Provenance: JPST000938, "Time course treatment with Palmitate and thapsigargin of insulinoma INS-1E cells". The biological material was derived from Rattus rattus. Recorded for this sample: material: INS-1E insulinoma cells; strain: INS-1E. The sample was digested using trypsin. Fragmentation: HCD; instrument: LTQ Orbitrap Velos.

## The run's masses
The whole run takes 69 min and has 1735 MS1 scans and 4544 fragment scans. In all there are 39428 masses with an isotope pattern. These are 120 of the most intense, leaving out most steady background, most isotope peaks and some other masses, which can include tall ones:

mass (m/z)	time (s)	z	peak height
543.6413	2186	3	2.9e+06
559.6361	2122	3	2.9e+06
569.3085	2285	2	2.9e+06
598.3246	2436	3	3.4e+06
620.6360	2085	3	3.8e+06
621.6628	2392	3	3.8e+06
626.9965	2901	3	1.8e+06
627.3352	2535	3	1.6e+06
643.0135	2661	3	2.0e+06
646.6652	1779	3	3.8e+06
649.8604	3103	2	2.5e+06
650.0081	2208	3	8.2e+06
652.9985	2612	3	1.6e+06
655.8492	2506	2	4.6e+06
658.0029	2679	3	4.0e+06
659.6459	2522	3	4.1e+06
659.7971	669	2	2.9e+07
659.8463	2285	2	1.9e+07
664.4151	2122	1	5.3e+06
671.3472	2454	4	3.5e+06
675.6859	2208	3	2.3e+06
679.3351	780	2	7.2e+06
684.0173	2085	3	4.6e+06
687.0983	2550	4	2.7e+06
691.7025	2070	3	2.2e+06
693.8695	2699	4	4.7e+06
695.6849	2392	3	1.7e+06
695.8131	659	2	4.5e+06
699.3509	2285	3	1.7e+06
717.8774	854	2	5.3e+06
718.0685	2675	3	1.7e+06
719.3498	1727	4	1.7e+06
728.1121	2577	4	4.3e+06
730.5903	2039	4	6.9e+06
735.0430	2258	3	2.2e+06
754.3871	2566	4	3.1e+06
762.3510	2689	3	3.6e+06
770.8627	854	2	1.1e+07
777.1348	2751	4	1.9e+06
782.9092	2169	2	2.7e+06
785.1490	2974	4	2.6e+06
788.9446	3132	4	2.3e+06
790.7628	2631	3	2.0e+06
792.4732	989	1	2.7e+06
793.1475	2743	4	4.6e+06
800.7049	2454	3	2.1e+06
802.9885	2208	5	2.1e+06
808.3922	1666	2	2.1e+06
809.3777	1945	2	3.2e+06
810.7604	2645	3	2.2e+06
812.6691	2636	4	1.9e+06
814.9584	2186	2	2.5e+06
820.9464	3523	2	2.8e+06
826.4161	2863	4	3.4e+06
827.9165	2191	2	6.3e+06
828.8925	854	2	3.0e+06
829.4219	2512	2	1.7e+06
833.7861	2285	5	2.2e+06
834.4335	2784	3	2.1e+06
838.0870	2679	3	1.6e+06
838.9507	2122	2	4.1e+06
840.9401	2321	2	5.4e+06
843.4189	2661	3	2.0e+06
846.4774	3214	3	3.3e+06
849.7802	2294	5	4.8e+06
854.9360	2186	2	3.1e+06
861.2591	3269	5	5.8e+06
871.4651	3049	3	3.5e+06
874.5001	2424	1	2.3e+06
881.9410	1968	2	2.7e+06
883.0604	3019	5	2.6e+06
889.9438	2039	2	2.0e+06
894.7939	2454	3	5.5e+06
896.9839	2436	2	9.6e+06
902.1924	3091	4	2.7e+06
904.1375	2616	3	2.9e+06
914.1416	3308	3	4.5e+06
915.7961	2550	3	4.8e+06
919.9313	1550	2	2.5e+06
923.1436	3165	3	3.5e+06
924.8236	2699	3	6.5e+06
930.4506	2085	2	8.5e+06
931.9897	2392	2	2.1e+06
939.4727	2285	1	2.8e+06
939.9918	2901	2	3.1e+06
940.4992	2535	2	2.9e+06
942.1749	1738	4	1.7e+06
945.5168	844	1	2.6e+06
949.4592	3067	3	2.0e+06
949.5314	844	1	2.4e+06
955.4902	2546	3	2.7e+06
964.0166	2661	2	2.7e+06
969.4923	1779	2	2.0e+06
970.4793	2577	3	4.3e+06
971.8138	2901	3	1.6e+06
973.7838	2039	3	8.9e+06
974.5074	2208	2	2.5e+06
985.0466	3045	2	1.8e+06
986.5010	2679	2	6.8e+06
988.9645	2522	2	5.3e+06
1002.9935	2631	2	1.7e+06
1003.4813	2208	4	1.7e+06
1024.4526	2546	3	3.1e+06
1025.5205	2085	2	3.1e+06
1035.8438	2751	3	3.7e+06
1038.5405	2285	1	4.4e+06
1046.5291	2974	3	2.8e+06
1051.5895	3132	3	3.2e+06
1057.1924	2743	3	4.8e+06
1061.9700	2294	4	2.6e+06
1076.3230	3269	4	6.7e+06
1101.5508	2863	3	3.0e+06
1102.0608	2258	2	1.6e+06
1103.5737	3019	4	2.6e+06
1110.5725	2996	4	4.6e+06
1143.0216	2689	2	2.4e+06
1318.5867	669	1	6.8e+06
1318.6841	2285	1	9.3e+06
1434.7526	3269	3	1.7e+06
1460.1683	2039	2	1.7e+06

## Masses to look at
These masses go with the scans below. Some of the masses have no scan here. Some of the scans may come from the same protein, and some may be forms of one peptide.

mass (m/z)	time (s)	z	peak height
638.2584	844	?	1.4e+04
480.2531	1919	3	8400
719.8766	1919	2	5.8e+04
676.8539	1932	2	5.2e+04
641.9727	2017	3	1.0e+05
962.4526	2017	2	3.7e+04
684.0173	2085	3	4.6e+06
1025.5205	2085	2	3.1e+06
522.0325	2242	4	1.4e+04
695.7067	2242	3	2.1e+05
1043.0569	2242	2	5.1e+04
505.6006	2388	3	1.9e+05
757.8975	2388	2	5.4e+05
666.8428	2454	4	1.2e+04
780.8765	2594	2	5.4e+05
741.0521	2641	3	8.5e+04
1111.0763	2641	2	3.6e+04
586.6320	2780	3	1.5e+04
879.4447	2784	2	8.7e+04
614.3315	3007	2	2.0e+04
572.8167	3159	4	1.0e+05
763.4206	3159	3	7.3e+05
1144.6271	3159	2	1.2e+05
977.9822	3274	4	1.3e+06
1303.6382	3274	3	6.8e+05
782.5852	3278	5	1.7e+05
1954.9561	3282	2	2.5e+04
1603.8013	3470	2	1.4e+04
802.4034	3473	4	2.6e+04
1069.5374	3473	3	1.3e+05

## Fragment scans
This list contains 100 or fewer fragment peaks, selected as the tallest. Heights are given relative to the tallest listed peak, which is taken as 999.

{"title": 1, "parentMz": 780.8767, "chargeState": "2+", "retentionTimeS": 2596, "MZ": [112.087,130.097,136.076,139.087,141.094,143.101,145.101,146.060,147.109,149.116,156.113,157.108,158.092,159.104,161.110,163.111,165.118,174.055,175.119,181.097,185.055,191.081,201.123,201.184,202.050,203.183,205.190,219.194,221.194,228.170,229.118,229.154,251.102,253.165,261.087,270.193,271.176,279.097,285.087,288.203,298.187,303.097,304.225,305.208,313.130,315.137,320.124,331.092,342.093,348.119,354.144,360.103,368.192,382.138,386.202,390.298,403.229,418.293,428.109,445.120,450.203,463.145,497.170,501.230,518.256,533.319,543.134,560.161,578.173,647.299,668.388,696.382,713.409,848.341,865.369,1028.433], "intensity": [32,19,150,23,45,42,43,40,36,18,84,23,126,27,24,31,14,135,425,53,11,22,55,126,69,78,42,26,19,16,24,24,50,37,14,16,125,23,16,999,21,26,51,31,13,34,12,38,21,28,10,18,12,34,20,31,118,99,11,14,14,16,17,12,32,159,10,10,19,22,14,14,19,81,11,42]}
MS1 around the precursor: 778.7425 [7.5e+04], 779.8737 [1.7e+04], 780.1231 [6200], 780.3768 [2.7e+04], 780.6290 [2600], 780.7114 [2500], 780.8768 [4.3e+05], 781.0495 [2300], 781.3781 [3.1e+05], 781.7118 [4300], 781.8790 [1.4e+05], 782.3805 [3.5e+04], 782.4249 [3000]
Annotated peaks: y2+ at 288.203, y1+ at 175.119, b2+ at 533.319, Imm-Y at 136.076, y1-NH3+ at 158.092, y2-NH3+ at 271.176, y3+ at 403.229, b1+ at 418.293, y6-NH3+ at 848.341, internal DL-CO at 201.123, internal DY-CO at 251.102, y7+ at 1028.433, internal YW[+31.9898] at 382.138, y4+ at 518.256, Imm-R-NH3 at 112.087, tag ion at 305.208, a1+ at 390.298, internal W[+31.9898]E at 348.119, internal DL at 229.118, y1-H2O+ at 157.108, internal DY at 279.097, y5+ at 647.299, internal EDD-H2O at 342.093, y3-NH3+ at 386.202, internal W[+31.9898]EDD at 578.173, internal EDD at 360.103, internal DYW[+31.9898] at 497.170, y2-H2O+ at 270.193, internal W[+31.9898]ED at 463.145, b3+ at 696.382, a3+ at 668.388, internal W[+31.9898]E-CO at 320.124, y4-NH3+ at 501.230, y6+ at 865.369, internal YW[+31.9898]-CO at 354.144
Interpretation: [+304.2054]-LDYW[+31.9898]EDDLR (high, 90%)
Protein: Neurobeachin (Nbea, A0A8I6AP41, Rattus norvegicus)

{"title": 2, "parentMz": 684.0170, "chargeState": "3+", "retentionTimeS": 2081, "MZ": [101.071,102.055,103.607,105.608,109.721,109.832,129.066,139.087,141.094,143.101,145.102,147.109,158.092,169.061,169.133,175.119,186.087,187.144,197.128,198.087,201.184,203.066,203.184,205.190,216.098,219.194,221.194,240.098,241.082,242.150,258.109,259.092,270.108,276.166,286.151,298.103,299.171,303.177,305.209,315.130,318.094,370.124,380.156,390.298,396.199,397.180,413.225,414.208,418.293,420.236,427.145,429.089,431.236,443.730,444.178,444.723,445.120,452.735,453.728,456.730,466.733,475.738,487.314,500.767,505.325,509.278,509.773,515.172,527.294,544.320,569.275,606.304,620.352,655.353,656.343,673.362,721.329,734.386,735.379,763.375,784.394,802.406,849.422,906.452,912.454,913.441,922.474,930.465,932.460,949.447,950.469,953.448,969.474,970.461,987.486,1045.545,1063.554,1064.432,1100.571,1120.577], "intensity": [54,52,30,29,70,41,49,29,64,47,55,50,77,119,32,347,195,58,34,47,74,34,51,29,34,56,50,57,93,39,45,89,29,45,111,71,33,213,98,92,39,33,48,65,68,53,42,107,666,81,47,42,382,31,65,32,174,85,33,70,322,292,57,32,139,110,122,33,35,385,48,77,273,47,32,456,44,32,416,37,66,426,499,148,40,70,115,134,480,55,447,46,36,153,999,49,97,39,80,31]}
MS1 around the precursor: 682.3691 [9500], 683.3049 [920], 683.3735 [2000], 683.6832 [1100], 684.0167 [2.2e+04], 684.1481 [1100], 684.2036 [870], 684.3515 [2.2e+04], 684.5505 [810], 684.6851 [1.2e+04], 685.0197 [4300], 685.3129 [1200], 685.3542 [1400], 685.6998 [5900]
Annotated peaks: y8+ at 987.486, b1+ at 418.293, b5+ at 849.422, b6-H2O+ at 932.460, y5+ at 673.362, b6+ at 950.469, y6+ at 802.406, b4+ at 735.379, y4+ at 544.320, y3+ at 431.236, y1+ at 175.119, b3+ at 620.352, y2+ at 303.177, internal GQ at 186.087, y8-NH3+ at 970.461, b2+ at 505.325, y7+ at 930.465, a6+ at 922.474, y2-NH3+ at 286.151, y3-NH3+ at 414.208, tag ion at 305.209, b7+ at 1063.554, internal EE-H2O at 241.082, internal GQE at 315.130, internal EE at 259.092, y9+ at 1100.571, y1-NH3+ at 158.092, y7-NH3+ at 913.441, y7-H2O++ at 456.730, y6-H2O+ at 784.394, a1+ at 390.298, internal GQEE at 444.178, b2-H2O+ at 487.314, internal QE-H2O at 240.098, Imm-Q at 101.071, Imm-E at 102.055, b7-H2O+ at 1045.545, y5-H2O+ at 655.353, internal NT-H2O at 198.087, internal QE at 258.109, y3-H2O+ at 413.225, y7-H2O+ at 912.454, internal SDD at 318.094, internal IQ at 242.150, y8-H2O+ at 969.474, y4-NH3+ at 527.294, internal NT at 216.098, internal SD at 203.066, internal IGQ at 299.171, y5-NH3+ at 656.343, b8+ at 1120.577
Interpretation: [+304.2054]-LSDDNTIGQEEIQQR (very high, 99%)
Protein: Spectrin alpha chain, non-erythrocytic 1 (Sptan1, P16086, Rattus norvegicus)

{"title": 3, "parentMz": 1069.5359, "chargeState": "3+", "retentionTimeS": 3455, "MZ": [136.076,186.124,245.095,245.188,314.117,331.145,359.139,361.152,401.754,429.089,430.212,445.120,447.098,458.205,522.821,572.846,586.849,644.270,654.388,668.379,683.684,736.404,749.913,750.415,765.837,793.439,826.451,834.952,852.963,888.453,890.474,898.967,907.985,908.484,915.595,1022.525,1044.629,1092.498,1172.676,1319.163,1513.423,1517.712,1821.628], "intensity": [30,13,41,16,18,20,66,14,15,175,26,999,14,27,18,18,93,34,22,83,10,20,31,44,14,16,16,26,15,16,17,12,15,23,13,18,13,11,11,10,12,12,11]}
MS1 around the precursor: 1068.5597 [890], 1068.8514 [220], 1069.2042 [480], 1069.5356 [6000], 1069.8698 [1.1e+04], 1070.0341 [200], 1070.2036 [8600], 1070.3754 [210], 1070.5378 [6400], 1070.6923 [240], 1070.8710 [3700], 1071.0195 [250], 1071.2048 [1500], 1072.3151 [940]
Annotated peaks: b7++ at 586.849, b8++ at 668.379, b9++ M+1 at 750.415, b9++ at 749.913, Imm-Y at 136.076, b11-H2O++ at 834.952, b12++ M+1 at 908.484, b6++ at 522.821, y2+ at 245.188, y8+ at 888.453, b10++ at 793.439, b4++ at 401.754, b12++ at 907.985, b5+ at 915.595, b6+ at 1044.629, b12-H2O++ at 898.967, b7+ at 1172.676
Interpretation: [+304.2054]-ILRDIEQYYSTQIDEM[+15.9949]PM[+15.9949]NVADLI (high, 90%)
Protein: Eukaryotic initiation factor 4A-III (Eif4a3, Q3B8Q2, Rattus norvegicus)

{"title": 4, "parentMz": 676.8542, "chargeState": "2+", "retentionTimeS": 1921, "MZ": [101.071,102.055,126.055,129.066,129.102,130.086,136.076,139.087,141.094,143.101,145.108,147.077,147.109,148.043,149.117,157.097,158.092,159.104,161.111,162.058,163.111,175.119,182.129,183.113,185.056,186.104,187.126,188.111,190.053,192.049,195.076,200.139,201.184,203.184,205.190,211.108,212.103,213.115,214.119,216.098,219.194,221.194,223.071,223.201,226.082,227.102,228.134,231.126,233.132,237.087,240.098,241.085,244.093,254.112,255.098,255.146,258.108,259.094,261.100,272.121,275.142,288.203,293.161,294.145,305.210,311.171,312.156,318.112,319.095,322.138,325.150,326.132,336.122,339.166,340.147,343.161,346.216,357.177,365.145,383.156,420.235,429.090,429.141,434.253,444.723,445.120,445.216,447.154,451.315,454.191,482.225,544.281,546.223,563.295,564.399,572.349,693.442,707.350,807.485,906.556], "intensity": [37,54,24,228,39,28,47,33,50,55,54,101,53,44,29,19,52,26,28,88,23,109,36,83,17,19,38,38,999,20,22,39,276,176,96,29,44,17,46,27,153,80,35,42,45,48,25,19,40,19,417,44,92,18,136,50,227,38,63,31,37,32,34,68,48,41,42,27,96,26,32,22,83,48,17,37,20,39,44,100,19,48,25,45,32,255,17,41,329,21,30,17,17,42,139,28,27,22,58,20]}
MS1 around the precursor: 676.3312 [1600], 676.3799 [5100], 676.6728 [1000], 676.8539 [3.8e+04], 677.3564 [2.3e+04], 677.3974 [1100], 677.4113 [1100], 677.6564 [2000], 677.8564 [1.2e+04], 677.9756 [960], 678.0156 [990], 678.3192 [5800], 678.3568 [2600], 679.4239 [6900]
Annotated peaks: b1+ at 190.053, y1+ at 451.315, y2+ at 564.399, b2-CH4SO+ at 255.098, b3-CH4SO+ at 383.156, b2+ at 319.095, a1+ at 162.058, y4+ at 807.485, Imm-E at 102.055, tag ion at 305.210, internal EQV-H2O at 339.166, b3+ at 447.154, internal EQV at 357.177, Imm-Q at 101.071, internal VNE at 343.161, internal VNE-H2O at 325.150, b4-CH4SO+ at 482.225, y3+ at 693.442, b3-H2O+ at 429.141, y5+ at 906.556, b4+ at 546.223
Interpretation: [+42.0106]-M[+15.9949]EQVNELK[+304.2054] (very high, 99%)
Protein: Stress-induced-phosphoprotein 1 (Stip1, O35814, Rattus norvegicus)

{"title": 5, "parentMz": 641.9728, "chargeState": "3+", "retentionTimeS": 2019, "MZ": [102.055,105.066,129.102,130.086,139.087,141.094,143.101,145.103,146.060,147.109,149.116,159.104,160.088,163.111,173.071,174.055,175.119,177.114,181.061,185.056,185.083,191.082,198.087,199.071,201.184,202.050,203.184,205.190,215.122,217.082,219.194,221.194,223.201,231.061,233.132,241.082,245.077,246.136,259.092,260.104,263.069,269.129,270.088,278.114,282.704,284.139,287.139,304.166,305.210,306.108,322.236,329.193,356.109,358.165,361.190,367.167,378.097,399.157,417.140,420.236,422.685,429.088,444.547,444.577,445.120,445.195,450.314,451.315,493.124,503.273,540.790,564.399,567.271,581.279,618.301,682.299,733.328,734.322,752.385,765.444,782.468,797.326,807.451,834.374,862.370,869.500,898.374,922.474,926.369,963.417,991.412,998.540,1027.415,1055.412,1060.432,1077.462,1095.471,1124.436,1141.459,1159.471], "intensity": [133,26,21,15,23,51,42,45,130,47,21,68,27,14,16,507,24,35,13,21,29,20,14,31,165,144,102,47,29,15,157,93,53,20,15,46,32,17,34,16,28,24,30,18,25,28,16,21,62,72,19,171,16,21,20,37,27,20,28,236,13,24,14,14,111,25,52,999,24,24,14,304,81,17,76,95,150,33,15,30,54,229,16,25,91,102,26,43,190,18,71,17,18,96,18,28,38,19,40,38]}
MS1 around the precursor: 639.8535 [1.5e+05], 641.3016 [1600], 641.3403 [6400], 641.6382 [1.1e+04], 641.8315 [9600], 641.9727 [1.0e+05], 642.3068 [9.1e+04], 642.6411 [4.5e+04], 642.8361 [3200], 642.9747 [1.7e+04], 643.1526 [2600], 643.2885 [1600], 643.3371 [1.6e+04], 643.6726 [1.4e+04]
Annotated peaks: y1+ at 451.315, y2+ at 564.399, b1+ at 420.236, b4+ at 797.326, b5+ at 926.369, b4-CH4SO+ at 733.328, Imm-E at 102.055, y4+ at 869.500, b6+ at 1055.412, b3+ at 682.299, b5-CH4SO+ at 862.370, b2+ at 567.271, b3-CH4SO+ at 618.301, b6-CH4SO+ at 991.412, tag ion at 305.210, y3+ at 782.468, b4-CH4SO+ M+1 at 734.322, y3-NH3+ at 765.444, internal M[+15.9949]DD at 378.097, a5+ at 898.374, y2++ at 282.704, b2-CH4SO+ at 503.273, b7-H2O+ at 1124.436, a6+ at 1027.415, y5+ at 998.540
Interpretation: [+304.2054]-DM[+15.9949]DDEESW[+31.9898]IK[+304.2054] (high, 90%)
Protein: Spectrin alpha chain, non-erythrocytic 1 (Sptan1, P16086, Rattus norvegicus)

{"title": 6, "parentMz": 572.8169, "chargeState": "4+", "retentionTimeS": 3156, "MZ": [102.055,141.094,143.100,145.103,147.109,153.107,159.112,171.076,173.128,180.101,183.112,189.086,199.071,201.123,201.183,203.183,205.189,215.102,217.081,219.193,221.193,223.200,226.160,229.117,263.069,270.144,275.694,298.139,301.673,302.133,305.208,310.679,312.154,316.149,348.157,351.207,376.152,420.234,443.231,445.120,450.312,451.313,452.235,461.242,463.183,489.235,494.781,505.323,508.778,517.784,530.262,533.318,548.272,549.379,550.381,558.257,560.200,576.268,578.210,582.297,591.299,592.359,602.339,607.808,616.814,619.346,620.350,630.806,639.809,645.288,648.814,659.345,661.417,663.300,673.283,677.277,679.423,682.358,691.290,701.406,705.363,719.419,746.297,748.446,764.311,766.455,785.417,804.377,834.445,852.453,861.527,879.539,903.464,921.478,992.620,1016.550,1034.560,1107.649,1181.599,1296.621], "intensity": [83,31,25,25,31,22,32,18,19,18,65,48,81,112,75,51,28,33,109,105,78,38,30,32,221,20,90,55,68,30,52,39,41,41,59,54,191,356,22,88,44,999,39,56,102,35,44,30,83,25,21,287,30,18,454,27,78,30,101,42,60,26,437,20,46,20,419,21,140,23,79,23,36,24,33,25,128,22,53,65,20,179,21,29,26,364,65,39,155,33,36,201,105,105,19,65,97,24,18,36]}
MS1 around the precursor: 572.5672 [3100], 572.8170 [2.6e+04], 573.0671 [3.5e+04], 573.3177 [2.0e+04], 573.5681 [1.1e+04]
Annotated peaks: y1+ at 451.313, y2+ at 550.381, b3-H2O+ at 602.339, b3+ at 620.350, y4+ at 766.455, b1+ at 420.234, b2+ at 533.318, internal M[+15.9949]D at 263.069, y5+ at 879.539, internal LM[+15.9949]D at 376.152, b4+ at 719.419, b5+ at 834.445, y3+ at 679.423, internal LS at 201.123, internal SE at 217.081, b6-H2O+ at 903.464, b6+ at 921.478, internal DSLM[+15.9949] at 463.183, b7+ at 1034.560, y2++ at 275.694, Imm-E at 102.055, internal SE-H2O at 199.071, b4-H2O+ at 701.406, b7-H2O+ at 1016.550, y11++ at 785.417, internal LS-H2O at 183.112, internal SLM[+15.9949] at 348.157, internal DSL-H2O at 298.139, tag ion at 305.208, internal SE-CO at 189.086, internal DSL at 316.149, y5-H2O+ at 861.527, y3-H2O+ at 661.417, b9+ at 1296.621, internal LM[+15.9949]DI at 489.235, internal VD at 215.102, internal DI at 229.117, internal SVD at 302.133, a2+ at 505.323, y1++ at 226.160, y4-H2O+ at 748.446, a3+ at 592.359, y7+ at 1107.649, y6+ at 992.620, internal LS-CO at 173.128, b8+ at 1181.599
Interpretation: [+304.2054]-DLSVDSLM[+15.9949]DILSEVK[+304.2054] (very high, 99%)
Protein: Ubiquitin-like modifier activating enzyme 6 (Uba6, A0ABK0LTY5, Rattus norvegicus)

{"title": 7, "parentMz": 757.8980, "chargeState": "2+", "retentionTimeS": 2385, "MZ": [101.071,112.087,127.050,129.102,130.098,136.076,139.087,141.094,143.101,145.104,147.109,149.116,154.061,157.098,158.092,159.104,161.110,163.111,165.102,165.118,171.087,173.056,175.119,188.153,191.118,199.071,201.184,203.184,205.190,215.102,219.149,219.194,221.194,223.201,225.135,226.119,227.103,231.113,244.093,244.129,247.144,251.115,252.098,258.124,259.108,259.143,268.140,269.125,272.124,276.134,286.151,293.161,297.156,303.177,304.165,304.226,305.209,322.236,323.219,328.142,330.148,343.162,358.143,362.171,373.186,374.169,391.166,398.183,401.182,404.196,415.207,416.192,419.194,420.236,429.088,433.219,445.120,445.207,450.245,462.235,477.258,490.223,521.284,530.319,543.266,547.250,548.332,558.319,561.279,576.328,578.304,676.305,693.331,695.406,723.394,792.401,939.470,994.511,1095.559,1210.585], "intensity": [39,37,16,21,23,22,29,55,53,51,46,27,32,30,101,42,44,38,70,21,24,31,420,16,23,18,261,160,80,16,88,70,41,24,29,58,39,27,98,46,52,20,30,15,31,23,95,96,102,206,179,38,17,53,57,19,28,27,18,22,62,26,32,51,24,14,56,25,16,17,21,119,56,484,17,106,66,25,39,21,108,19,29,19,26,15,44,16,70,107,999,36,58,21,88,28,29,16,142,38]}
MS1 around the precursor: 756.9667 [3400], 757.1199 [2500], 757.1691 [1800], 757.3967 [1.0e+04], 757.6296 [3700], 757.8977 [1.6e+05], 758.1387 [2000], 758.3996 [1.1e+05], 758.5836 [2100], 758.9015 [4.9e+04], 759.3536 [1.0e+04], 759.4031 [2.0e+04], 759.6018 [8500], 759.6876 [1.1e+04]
Annotated peaks: y5+ at 578.304, b1+ at 420.236, y1+ at 175.119, internal FQ at 276.134, y2-NH3+ at 286.151, y10+ at 1095.559, b2+ at 477.258, b3+ at 576.328, y3-NH3+ at 433.219, internal VDG at 272.124, y1-NH3+ at 158.092, internal DGA at 244.093, internal VF-CO at 219.149, b4+ at 723.394, y5-NH3+ at 561.279, y6+ at 693.331, internal GVF at 304.165, internal DGAF at 391.166, internal FVDG at 419.194, y2+ at 303.177, internal VF at 247.144, internal FVD at 362.171, a3+ at 548.332, y3+ at 450.245, Imm-Q at 101.071, Imm-R-NH3 at 112.087, y6-NH3+ at 676.305, internal DG at 173.056, internal GV at 157.098, y4+ at 521.284, y8+ at 939.470, y7+ at 792.401, tag ion at 305.209, internal VDGA at 343.162, a4+ at 695.406, internal GV-CO at 129.102, internal GAFQ at 404.196, internal VD at 215.102, b7+ at 994.511, b3-H2O+ at 558.319
Interpretation: [+304.2054]-N[+0.9840]GVFVDGAFQR (very high, 99%)
Protein: Forkhead box protein K1 (Foxk1, D3ZU55, Rattus norvegicus)

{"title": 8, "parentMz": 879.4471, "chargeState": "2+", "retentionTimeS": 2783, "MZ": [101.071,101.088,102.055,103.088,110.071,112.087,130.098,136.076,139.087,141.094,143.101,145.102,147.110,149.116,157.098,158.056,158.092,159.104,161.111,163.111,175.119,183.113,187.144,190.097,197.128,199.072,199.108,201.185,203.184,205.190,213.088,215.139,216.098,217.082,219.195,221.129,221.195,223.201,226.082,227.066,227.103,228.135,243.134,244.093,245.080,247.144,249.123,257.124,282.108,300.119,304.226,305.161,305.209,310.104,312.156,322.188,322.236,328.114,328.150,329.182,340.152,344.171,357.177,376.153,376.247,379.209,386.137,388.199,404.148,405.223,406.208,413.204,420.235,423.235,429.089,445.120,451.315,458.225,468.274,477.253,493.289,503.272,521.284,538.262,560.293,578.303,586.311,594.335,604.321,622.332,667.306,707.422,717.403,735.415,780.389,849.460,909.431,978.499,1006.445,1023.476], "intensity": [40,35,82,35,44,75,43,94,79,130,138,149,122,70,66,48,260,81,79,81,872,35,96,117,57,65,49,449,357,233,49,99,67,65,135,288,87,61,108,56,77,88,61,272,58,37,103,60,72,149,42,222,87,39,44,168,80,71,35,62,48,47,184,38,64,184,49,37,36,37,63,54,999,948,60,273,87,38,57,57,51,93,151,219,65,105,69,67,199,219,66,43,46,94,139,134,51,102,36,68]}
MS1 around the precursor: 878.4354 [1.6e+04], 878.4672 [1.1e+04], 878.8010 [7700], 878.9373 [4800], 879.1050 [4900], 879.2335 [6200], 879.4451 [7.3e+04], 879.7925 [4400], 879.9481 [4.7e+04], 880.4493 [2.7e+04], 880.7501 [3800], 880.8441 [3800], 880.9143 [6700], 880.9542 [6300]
Annotated peaks: b1+ at 420.235, y3+ at 423.235, y1+ at 175.119, internal TF-CO at 221.129, internal NE at 244.093, y1-NH3+ at 158.092, y2-NH3+ at 305.161, y4+ at 538.262, b3+ at 622.332, b3-H2O+ at 604.321, internal INE at 357.177, y2+ at 322.188, b2+ at 521.284, y6+ at 780.389, b5+ at 849.460, internal NE-H2O at 226.082, internal TF at 249.123, b6+ at 978.499, internal TI at 215.139, internal TI-CO at 187.144, b4+ at 735.415, b2-H2O+ at 503.272, internal IN at 228.135, tag ion at 305.209, Imm-E at 102.055, Imm-R-NH3 at 112.087, y8+ at 1023.476, a3+ at 594.335, internal NE-CO at 216.098, y5+ at 667.306, internal DT at 217.082, internal DT-H2O at 199.072, y3-NH3+ at 406.208, internal TIN at 329.182, internal EI at 243.134, internal ED at 245.080, internal TI-H2O at 197.128, internal ED-H2O at 227.066, a2+ at 493.289, y7+ at 909.431, b4-H2O+ at 717.403, a4+ at 707.422, internal TINE at 458.225, y3-H2O+ at 405.223, y8-NH3+ at 1006.445
Interpretation: [+304.2054]-DTTINEIEDTFR (very high, 99%)
Protein: V-type proton ATPase subunit F (Atp6v1f, P50408, Rattus norvegicus)

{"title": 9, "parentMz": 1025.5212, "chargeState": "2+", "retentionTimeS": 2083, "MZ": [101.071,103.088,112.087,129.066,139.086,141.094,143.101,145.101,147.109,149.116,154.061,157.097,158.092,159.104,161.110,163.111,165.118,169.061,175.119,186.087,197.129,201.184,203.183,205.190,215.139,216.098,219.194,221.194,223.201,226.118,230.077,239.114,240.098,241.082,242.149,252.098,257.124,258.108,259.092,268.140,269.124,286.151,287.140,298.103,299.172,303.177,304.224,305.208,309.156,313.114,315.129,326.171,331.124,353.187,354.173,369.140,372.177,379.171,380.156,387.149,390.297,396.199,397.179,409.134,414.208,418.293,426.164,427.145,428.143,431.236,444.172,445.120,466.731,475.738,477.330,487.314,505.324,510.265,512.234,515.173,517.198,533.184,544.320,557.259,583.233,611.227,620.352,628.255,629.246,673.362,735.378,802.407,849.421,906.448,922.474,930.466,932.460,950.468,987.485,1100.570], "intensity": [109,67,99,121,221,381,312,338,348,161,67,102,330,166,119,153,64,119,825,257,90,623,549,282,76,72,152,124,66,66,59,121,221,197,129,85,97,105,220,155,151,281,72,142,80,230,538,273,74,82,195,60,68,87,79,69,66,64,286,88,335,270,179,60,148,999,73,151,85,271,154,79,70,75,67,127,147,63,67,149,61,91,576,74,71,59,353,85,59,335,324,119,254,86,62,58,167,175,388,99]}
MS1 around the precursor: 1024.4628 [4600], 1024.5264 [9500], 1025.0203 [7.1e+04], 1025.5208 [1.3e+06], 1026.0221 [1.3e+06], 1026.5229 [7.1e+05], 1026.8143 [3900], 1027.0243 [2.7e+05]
The same neutral mass as scan 2, at another charge and at about the same time. The peaks in common include scan 2's y2+, y3+, y4+, y5+, y6+, y7+, y8+ and y9+.
Annotated peaks: b1+ at 418.293, y1+ at 175.119, y4+ at 544.320, y8+ at 987.485, b3+ at 620.352, y5+ at 673.362, a1+ at 390.297, y1-NH3+ at 158.092, b4+ at 735.378, y2-NH3+ at 286.151, tag ion at 305.208, y3+ at 431.236, b5+ at 849.421, y2+ at 303.177, internal GQE at 315.129, b6+ at 950.468, b6-H2O+ at 932.460, internal GQEE at 444.172, y3-NH3+ at 414.208, b2+ at 505.324, b2-H2O+ at 487.314, y6+ at 802.407, Imm-Q at 101.071, Imm-R-NH3 at 112.087, y9+ at 1100.570, internal QEE at 387.149, internal DNT-H2O at 313.114, internal IGQ at 299.172, internal QEE-H2O at 369.140, internal DNT at 331.124, a2+ at 477.330, internal EEI at 372.177, a6+ at 922.474, y7+ at 930.466
Interpretation: [+304.2054]-LSDDNTIGQEEIQQR (very high, 99%)
Protein: Spectrin alpha chain, non-erythrocytic 1 (Sptan1, P16086, Rattus norvegicus)

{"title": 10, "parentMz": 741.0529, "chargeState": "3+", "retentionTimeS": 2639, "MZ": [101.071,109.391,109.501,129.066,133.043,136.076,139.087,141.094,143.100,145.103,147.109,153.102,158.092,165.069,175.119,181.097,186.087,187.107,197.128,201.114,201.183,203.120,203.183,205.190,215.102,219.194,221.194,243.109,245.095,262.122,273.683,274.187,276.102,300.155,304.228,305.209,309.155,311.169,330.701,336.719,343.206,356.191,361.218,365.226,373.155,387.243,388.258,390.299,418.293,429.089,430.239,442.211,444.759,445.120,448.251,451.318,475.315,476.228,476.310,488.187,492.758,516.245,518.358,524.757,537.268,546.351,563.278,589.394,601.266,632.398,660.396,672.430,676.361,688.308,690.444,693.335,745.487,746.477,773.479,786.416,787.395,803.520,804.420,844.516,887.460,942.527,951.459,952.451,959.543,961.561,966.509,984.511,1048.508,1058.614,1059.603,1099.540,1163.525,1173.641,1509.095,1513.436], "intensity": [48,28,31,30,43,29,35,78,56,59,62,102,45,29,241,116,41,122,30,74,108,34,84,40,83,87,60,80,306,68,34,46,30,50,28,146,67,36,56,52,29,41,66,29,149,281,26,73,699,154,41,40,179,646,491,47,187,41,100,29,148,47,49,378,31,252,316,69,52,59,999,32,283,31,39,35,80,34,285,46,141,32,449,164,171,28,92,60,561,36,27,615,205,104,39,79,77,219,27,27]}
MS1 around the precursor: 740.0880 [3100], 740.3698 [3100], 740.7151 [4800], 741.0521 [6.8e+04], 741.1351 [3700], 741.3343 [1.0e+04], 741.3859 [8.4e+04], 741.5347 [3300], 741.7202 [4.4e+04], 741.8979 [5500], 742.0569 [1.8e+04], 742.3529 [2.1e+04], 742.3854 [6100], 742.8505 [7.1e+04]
Annotated peaks: b4+ at 660.396, b1+ at 418.293, y9-CH4SO+ at 984.511, b7+ at 959.543, y4+ at 448.251, y7+ at 804.420, y9++ at 524.757, y5+ at 563.278, internal PM[+15.9949] at 245.095, b5+ at 773.479, y6+ at 676.361, b3+ at 546.351, y1+ at 175.119, b9+ at 1173.641, y9+ at 1048.508, b2+ at 475.315, y8-CH4SO+ at 887.460, b6+ at 844.516, internal PM[+15.9949]Q at 373.155, y9-CH4SO++ at 492.758, tag ion at 305.209, y7-NH3+ at 787.395, internal SV at 187.107, b8+ at 1058.614, y8+ at 951.459, internal DV at 215.102, a5+ at 745.487, internal GAN at 243.109, y10-CH4SO+ at 1099.540, y10+ at 1163.525, a1+ at 390.299, y3+ at 361.218, y8+ M+1 at 952.451, a4+ at 632.398, internal PM[+15.9949]QLD at 601.266, internal LAD at 300.155, a3+ at 518.358, Imm-Q at 101.071, y9-NH3++ at 516.245, y2+ at 274.187, y7-H2O+ at 786.416, y1-NH3+ at 158.092, internal AN at 186.087, internal GANL at 356.191, y4-H2O+ at 430.239, y8++ at 476.228, b8+ M+1 at 1059.603, internal GA at 129.066, internal M[+15.9949]Q at 276.102, internal DPM[+15.9949]Q at 488.187, y3-H2O+ at 343.206, b7-NH3+ at 942.527
Interpretation: [+304.2054]-IGANLADVDPM[+15.9949]QLDSSVR (very high, 99%)
Protein: ATPase family AAA domain-containing protein 2 (Atad2, A0A8I5ZNS1, Rattus norvegicus)

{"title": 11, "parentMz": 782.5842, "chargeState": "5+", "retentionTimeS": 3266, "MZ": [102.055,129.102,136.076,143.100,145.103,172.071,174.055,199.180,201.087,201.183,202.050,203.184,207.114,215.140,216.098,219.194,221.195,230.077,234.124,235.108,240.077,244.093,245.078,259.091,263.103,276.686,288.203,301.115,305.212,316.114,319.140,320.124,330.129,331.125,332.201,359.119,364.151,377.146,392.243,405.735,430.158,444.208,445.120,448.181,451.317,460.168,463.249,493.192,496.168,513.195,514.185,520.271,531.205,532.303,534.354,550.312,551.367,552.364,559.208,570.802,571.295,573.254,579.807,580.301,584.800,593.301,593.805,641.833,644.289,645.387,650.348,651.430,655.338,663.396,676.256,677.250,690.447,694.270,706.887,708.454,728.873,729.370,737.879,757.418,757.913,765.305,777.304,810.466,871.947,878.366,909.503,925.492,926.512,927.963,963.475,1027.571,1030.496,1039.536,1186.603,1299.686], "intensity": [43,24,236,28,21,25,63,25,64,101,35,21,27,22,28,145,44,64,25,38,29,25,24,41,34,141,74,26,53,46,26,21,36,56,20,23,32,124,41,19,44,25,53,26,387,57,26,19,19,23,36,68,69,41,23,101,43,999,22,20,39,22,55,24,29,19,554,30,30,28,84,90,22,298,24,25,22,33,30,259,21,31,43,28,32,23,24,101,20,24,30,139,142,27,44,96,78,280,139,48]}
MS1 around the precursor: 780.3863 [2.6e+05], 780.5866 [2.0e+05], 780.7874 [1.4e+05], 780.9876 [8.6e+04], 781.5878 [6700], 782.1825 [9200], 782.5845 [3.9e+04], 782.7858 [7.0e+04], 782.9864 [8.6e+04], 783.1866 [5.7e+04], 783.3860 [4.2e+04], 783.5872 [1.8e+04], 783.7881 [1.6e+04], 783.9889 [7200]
Annotated peaks: y2+ at 552.364, y1+ at 451.317, b4+ at 663.396, b7+ at 1039.536, y4+ at 708.454, Imm-Y at 136.076, y2++ at 276.686, b6+ at 925.492, b8+ at 1186.603, internal FDN at 377.146, b3+ at 550.312, b5+ at 810.466, y6+ at 1027.571, y3+ at 651.430, internal EA at 201.087, internal DN at 230.077, internal TNDE at 460.168, internal TND at 331.125, tag ion at 305.212, b9+ at 1299.686, internal DEA at 316.114, internal NDEA at 430.158, y10++ at 737.879, Imm-E at 102.055, b3-H2O+ at 532.303, internal EE at 259.091, b1+ at 392.243, internal AY at 235.108, internal AEE at 330.129, internal FD at 263.103, internal EAY at 364.151, y10-NH3++ at 729.370, y5-NH3+ at 909.503, b4-H2O+ at 645.387, internal TN at 216.098, internal AY-CO at 207.114, internal EFGN at 448.181, internal GNE at 301.115, internal FGN at 319.140, internal ITND at 444.208, internal NE at 244.093, internal GN at 172.071, internal DE at 245.078, internal NDE at 359.119, y2-H2O+ at 534.354, y4-H2O+ at 690.447, internal TI at 215.140, y9-H2O++ at 655.338, internal TW[+31.9898] at 320.124, y10-H2O++ at 728.873, internal YAEE at 493.192
Interpretation: [+304.2054]-SGTIFDNFLITNDEAYAEEFGNETW[+31.9898]GVTK[+304.2054] (high, 90%)
Protein: Calreticulin (Calr, P18418, Rattus norvegicus)

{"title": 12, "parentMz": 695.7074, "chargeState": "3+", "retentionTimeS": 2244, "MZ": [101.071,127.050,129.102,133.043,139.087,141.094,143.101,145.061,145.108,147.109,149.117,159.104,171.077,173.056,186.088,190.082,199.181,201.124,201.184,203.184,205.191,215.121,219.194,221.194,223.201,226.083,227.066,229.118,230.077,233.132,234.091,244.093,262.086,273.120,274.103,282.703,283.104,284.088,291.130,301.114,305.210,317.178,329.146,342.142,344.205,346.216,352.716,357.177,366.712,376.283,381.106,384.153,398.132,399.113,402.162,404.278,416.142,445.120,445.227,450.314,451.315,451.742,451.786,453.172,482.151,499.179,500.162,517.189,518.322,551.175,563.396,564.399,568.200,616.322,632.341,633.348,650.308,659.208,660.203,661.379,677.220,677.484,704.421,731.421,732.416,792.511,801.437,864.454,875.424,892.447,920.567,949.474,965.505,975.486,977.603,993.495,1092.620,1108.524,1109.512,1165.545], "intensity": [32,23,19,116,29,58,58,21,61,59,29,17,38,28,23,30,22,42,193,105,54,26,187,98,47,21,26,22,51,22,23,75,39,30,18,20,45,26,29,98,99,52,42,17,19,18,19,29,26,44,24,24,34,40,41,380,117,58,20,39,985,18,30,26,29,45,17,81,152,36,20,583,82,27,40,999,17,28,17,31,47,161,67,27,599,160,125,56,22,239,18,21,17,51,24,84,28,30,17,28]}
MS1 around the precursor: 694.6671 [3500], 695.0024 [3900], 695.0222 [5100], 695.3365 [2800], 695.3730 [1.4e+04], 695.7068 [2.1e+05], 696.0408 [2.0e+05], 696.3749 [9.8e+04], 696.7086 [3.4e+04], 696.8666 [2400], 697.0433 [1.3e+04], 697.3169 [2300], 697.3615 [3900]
Annotated peaks: b3+ at 633.348, y1+ at 451.315, b4+ at 732.416, y2+ at 564.399, b1+ at 404.278, b5+ at 892.447, y3+ at 677.484, y4+ at 792.511, b2+ at 518.322, internal N[+0.9840]GQD at 416.142, Imm-C(cam) at 133.043, tag ion at 305.210, internal N[+0.9840]GQ at 301.114, b6+ at 993.495, internal QD at 244.093, a4+ at 704.421, a5+ at 864.454, b6-H2O+ at 975.486, internal ND at 230.077, a1+ at 376.283, internal DL-CO at 201.124, internal NDV at 329.146, internal TN[+0.9840]GQ at 402.162, internal C[+57.0215]T at 262.086, Imm-Q at 101.071, y5-H2O++ at 451.786, b7+ at 1108.524, internal QDL at 357.177, internal N[+0.9840]G at 173.056, b8+ at 1165.545, y7+ at 1092.620, b3-NH3+ at 616.322, internal C[+57.0215]T-CO at 234.091, internal GQ at 186.088, internal DL at 229.118, b5-NH3+ at 875.424, internal N[+0.9840]G-CO at 145.061, y2++ at 282.703, y5+ at 920.567, internal TN[+0.9840]G at 274.103, a6+ at 965.505, b7+ M+1 at 1109.512
Interpretation: [+304.2054]-VNDVC[+57.0215]TN[+0.9840]GQDLIK[+304.2054] (very high, 99%)
Protein: Spectrin alpha chain, non-erythrocytic 1 (Sptan1, P16086, Rattus norvegicus)

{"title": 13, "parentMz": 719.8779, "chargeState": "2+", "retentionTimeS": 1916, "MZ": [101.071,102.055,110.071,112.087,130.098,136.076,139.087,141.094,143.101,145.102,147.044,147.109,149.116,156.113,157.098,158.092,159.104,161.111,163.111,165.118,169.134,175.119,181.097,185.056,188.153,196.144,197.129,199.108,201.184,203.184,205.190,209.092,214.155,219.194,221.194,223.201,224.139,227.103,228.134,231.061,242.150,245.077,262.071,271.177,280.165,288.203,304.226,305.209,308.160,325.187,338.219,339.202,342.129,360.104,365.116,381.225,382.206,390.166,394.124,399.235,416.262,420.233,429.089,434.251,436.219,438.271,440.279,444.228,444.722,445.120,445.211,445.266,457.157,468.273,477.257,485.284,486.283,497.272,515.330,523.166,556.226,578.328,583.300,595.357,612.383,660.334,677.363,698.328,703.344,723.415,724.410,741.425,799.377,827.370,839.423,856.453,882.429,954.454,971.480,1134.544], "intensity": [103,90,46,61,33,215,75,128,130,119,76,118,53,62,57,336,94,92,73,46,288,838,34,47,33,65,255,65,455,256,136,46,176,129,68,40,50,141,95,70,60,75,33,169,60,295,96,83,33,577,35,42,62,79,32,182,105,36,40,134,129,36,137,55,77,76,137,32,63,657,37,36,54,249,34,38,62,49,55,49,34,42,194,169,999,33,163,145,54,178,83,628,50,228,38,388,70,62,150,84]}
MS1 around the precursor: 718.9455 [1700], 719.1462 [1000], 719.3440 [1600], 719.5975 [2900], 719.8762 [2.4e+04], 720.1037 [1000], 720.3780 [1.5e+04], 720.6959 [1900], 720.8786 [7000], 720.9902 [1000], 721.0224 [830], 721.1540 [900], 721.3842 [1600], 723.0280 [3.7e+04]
Annotated peaks: y5+ at 612.383, y1+ at 175.119, y6+ at 741.425, internal PVQ at 325.187, y7+ at 856.453, y1-NH3+ at 158.092, y2+ at 288.203, internal PV-CO at 169.134, internal PV at 197.129, b1+ at 468.273, b4+ at 827.370, Imm-Y at 136.076, b2+ at 583.300, y6-H2O+ at 723.415, internal QI-CO at 214.155, y2-NH3+ at 271.177, y5-NH3+ at 595.357, y8+ at 971.480, b3+ at 698.328, internal EP at 227.103, a1+ at 440.279, y3-NH3+ at 399.235, y3+ at 416.262, Imm-Q at 101.071, internal VQ at 228.134, Imm-E at 102.055, y6-H2O+ M+1 at 724.410, tag ion at 305.209, internal N[+0.9840]DE at 360.104, internal PVQI at 438.271, internal DE at 245.077, internal N[+0.9840]D at 231.061, internal EP-CO at 199.108, internal DEP at 342.129, y8-NH3+ at 954.454, Imm-R-NH3 at 112.087, internal QI at 242.150, y4+ at 515.330, internal N[+0.9840]DEP at 457.157, a4+ at 799.377, internal EP-H2O at 209.092, y7-NH3+ at 839.423
Interpretation: [+304.2054]-YN[+0.9840]DEPVQIR (very high, 99%)
Protein: Villin-1 (Vil1, A6JVU7, Rattus norvegicus)

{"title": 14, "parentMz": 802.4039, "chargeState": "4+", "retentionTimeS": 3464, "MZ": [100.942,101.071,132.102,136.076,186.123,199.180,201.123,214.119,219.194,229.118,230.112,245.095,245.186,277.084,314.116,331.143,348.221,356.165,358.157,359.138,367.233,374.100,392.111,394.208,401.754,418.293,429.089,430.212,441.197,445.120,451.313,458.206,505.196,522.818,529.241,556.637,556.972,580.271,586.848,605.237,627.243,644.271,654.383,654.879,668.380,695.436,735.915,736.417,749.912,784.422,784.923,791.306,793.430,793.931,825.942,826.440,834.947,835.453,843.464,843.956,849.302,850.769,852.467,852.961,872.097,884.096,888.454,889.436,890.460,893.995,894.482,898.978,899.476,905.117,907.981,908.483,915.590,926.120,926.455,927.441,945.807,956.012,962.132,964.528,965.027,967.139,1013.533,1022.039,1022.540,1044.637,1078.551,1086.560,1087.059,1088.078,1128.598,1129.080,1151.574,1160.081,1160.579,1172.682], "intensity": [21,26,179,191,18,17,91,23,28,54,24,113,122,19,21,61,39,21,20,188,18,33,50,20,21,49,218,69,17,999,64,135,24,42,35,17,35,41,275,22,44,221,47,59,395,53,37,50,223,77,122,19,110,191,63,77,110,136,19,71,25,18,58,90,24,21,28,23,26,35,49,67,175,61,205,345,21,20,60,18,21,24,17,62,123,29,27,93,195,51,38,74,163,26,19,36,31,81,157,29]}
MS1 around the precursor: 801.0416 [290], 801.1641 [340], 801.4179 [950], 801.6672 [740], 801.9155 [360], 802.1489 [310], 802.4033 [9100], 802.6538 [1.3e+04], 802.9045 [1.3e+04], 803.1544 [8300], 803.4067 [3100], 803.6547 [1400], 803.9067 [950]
Same neutral mass as scan 3, in a different charge state and at about the same time. The peaks in common include that scan's b7+, b7++, b8++, b9++, b10++, b12++, y2+ and y8+.
Annotated peaks: b8++ at 668.380, b12++ M+1 at 908.483, b7++ at 586.848, b9++ at 749.912, internal PM[+15.9949]NVAD at 644.271, b12++ at 907.981, b14++ M+1 at 1022.540, b10++ M+1 at 793.931, Imm-Y at 136.076, internal PM[+15.9949]N at 359.138, y1+ at 132.102, b12-NH3++ at 899.476, b15++ M+1 at 1087.059, b16++ M+1 at 1160.579, b11-NH3++ at 835.453, internal PM[+15.9949]NV at 458.206, b13++ M+1 at 965.027, b10-NH3++ at 784.923, y2+ at 245.186, b10++ at 793.430, b11-H2O++ at 834.947, b14++ at 1022.039, b16++ at 1160.081, b10-H2O++ at 784.422, b15++ at 1086.560, b11++ at 843.956, b12-H2O++ at 898.978, b13++ at 964.528, b6+ at 1044.637, internal DEM[+15.9949] at 392.111, b1+ at 418.293, b6++ at 522.818, internal PM[+15.9949]NVA at 529.241, internal DEM[+15.9949]-H2O at 374.100, b16-NH3++ at 1151.574, b7+ at 1172.682, y8+ at 888.454, b14-NH3++ at 1013.533, Imm-Q at 101.071, b13-NH3++ at 956.012, internal IDEM[+15.9949] at 505.196, b4++ at 401.754, b5+ at 915.590, internal DIE at 358.157
Interpretation: [+304.2054]-ILRDIEQYYSTQIDEM[+15.9949]PM[+15.9949]NVADLI (very high, 99%)
Protein: Eukaryotic initiation factor 4A-III (Eif4a3, Q3B8Q2, Rattus norvegicus)

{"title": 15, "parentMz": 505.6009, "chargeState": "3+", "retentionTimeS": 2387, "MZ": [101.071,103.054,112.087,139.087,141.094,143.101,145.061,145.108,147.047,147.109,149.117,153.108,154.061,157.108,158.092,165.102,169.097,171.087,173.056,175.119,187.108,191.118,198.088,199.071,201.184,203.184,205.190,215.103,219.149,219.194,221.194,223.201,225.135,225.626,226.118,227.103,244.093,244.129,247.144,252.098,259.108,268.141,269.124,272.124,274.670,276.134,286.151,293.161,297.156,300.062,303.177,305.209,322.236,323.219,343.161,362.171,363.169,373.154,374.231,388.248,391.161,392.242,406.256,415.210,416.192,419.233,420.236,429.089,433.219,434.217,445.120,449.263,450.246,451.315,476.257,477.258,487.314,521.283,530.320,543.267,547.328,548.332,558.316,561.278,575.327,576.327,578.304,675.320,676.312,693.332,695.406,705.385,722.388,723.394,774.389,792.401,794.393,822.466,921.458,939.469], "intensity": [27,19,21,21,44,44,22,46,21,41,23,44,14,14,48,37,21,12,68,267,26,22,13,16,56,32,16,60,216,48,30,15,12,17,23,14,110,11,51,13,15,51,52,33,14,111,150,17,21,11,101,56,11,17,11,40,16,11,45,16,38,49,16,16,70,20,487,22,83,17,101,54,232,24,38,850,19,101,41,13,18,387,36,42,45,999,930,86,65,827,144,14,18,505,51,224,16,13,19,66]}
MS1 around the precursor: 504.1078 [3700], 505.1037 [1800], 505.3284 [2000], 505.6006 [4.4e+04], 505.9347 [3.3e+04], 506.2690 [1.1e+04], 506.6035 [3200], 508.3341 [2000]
The same neutral mass as scan 7, at another charge and at about the same time. Recurring here: that scan's y1+, y2+, y3+, y4+, y5+, y6+, y7+ and y8+.
Annotated peaks: b3+ at 576.327, y5+ at 578.304, b2+ at 477.258, y6+ at 693.332, b4+ at 723.394, b1+ at 420.236, a3+ at 548.332, y1+ at 175.119, y3+ at 450.246, y7+ at 792.401, internal VF-CO at 219.149, y2-NH3+ at 286.151, a4+ at 695.406, internal FQ at 276.134, internal DGA at 244.093, y4+ at 521.283, y2+ at 303.177, y6-H2O+ at 675.320, y3-NH3+ at 433.219, internal DG at 173.056, y8+ at 939.469, internal VD at 215.103, tag ion at 305.209, a2+ at 449.263, internal VF at 247.144, y7-H2O+ at 774.389, a1+ at 392.242, y1-NH3+ at 158.092, y5-NH3+ at 561.278, internal FVD at 362.171, internal DGAF at 391.161, b3-H2O+ at 558.316, internal VDG at 272.124, Imm-Q at 101.071, internal VD-CO at 187.108, internal DG-CO at 145.061, Imm-R-NH3 at 112.087, y8-H2O+ at 921.458, y3++ at 225.626, y3-NH3+ M+1 at 434.217, internal FVD M+1 at 363.169, y1-H2O+ at 157.108, b4-H2O+ at 705.385, b5+ at 822.466, internal VDGA at 343.161
Interpretation: [+304.2054]-N[+0.9840]GVFVDGAFQR (very high, 99%)
Protein: Forkhead box protein K1 (Foxk1, D3ZU55, Rattus norvegicus)

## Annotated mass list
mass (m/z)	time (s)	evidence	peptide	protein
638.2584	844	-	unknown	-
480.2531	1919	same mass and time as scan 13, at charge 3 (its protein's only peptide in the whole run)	[+304.2054]-YN[+0.9840]DEPVQIR	Vil1 (rests on one peptide)
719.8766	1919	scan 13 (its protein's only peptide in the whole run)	[+304.2054]-YN[+0.9840]DEPVQIR	Vil1 (rests on one peptide)
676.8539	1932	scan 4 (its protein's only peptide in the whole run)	[+42.0106]-M[+15.9949]EQVNELK[+304.2054]	Stip1 (rests on one peptide)
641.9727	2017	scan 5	[+304.2054]-DM[+15.9949]DDEESW[+31.9898]IK[+304.2054]	Sptan1
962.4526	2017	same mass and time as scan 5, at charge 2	[+304.2054]-DM[+15.9949]DDEESW[+31.9898]IK[+304.2054]	Sptan1
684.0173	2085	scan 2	[+304.2054]-LSDDNTIGQEEIQQR	Sptan1
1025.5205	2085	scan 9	[+304.2054]-LSDDNTIGQEEIQQR	Sptan1
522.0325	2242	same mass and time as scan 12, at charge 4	[+304.2054]-VNDVC[+57.0215]TN[+0.9840]GQDLIK[+304.2054]	Sptan1
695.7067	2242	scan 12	[+304.2054]-VNDVC[+57.0215]TN[+0.9840]GQDLIK[+304.2054]	Sptan1
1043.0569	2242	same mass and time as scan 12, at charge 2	[+304.2054]-VNDVC[+57.0215]TN[+0.9840]GQDLIK[+304.2054]	Sptan1
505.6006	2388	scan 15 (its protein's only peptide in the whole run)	[+304.2054]-N[+0.9840]GVFVDGAFQR	Foxk1 (rests on one peptide)
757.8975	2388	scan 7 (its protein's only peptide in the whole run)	[+304.2054]-N[+0.9840]GVFVDGAFQR	Foxk1 (rests on one peptide)
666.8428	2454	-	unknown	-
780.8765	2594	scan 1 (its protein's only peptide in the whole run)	[+304.2054]-LDYW[+31.9898]EDDLR	Nbea (rests on one peptide)
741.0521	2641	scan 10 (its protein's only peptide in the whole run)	[+304.2054]-IGANLADVDPM[+15.9949]QLDSSVR	Atad2 (rests on one peptide)
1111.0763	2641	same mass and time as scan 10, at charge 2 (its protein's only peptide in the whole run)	[+304.2054]-IGANLADVDPM[+15.9949]QLDSSVR	Atad2 (rests on one peptide)
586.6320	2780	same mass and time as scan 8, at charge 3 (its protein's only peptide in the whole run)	[+304.2054]-DTTINEIEDTFR	Atp6v1f (rests on one peptide)
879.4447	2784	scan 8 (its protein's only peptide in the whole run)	[+304.2054]-DTTINEIEDTFR	Atp6v1f (rests on one peptide)
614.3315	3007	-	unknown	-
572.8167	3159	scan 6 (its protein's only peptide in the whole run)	[+304.2054]-DLSVDSLM[+15.9949]DILSEVK[+304.2054]	Uba6 (rests on one peptide)
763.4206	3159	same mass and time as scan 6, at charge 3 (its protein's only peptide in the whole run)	[+304.2054]-DLSVDSLM[+15.9949]DILSEVK[+304.2054]	Uba6 (rests on one peptide)
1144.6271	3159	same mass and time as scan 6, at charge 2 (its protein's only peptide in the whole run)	[+304.2054]-DLSVDSLM[+15.9949]DILSEVK[+304.2054]	Uba6 (rests on one peptide)
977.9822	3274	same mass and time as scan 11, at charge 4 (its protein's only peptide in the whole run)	[+304.2054]-SGTIFDNFLITNDEAYAEEFGNETW[+31.9898]GVTK[+304.2054]	Calr (rests on one peptide)
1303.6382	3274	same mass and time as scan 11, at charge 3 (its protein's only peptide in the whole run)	[+304.2054]-SGTIFDNFLITNDEAYAEEFGNETW[+31.9898]GVTK[+304.2054]	Calr (rests on one peptide)
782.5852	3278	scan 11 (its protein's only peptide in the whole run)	[+304.2054]-SGTIFDNFLITNDEAYAEEFGNETW[+31.9898]GVTK[+304.2054]	Calr (rests on one peptide)
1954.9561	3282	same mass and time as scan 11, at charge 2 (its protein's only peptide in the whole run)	[+304.2054]-SGTIFDNFLITNDEAYAEEFGNETW[+31.9898]GVTK[+304.2054]	Calr (rests on one peptide)
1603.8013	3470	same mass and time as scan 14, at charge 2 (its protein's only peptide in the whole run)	[+304.2054]-ILRDIEQYYSTQIDEM[+15.9949]PM[+15.9949]NVADLI	Eif4a3 (rests on one peptide)
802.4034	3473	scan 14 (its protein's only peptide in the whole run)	[+304.2054]-ILRDIEQYYSTQIDEM[+15.9949]PM[+15.9949]NVADLI	Eif4a3 (rests on one peptide)
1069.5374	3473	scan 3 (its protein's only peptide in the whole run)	[+304.2054]-ILRDIEQYYSTQIDEM[+15.9949]PM[+15.9949]NVADLI	Eif4a3 (rests on one peptide)

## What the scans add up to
- Scans 2, 5, 9 and 12: 3 peptides of Spectrin alpha chain, non-erythrocytic 1 (Sptan1, P16086, Rattus norvegicus). These scans cover residues 1772-1781, 1830-1844 and 1926-1938 of its 2472 residues.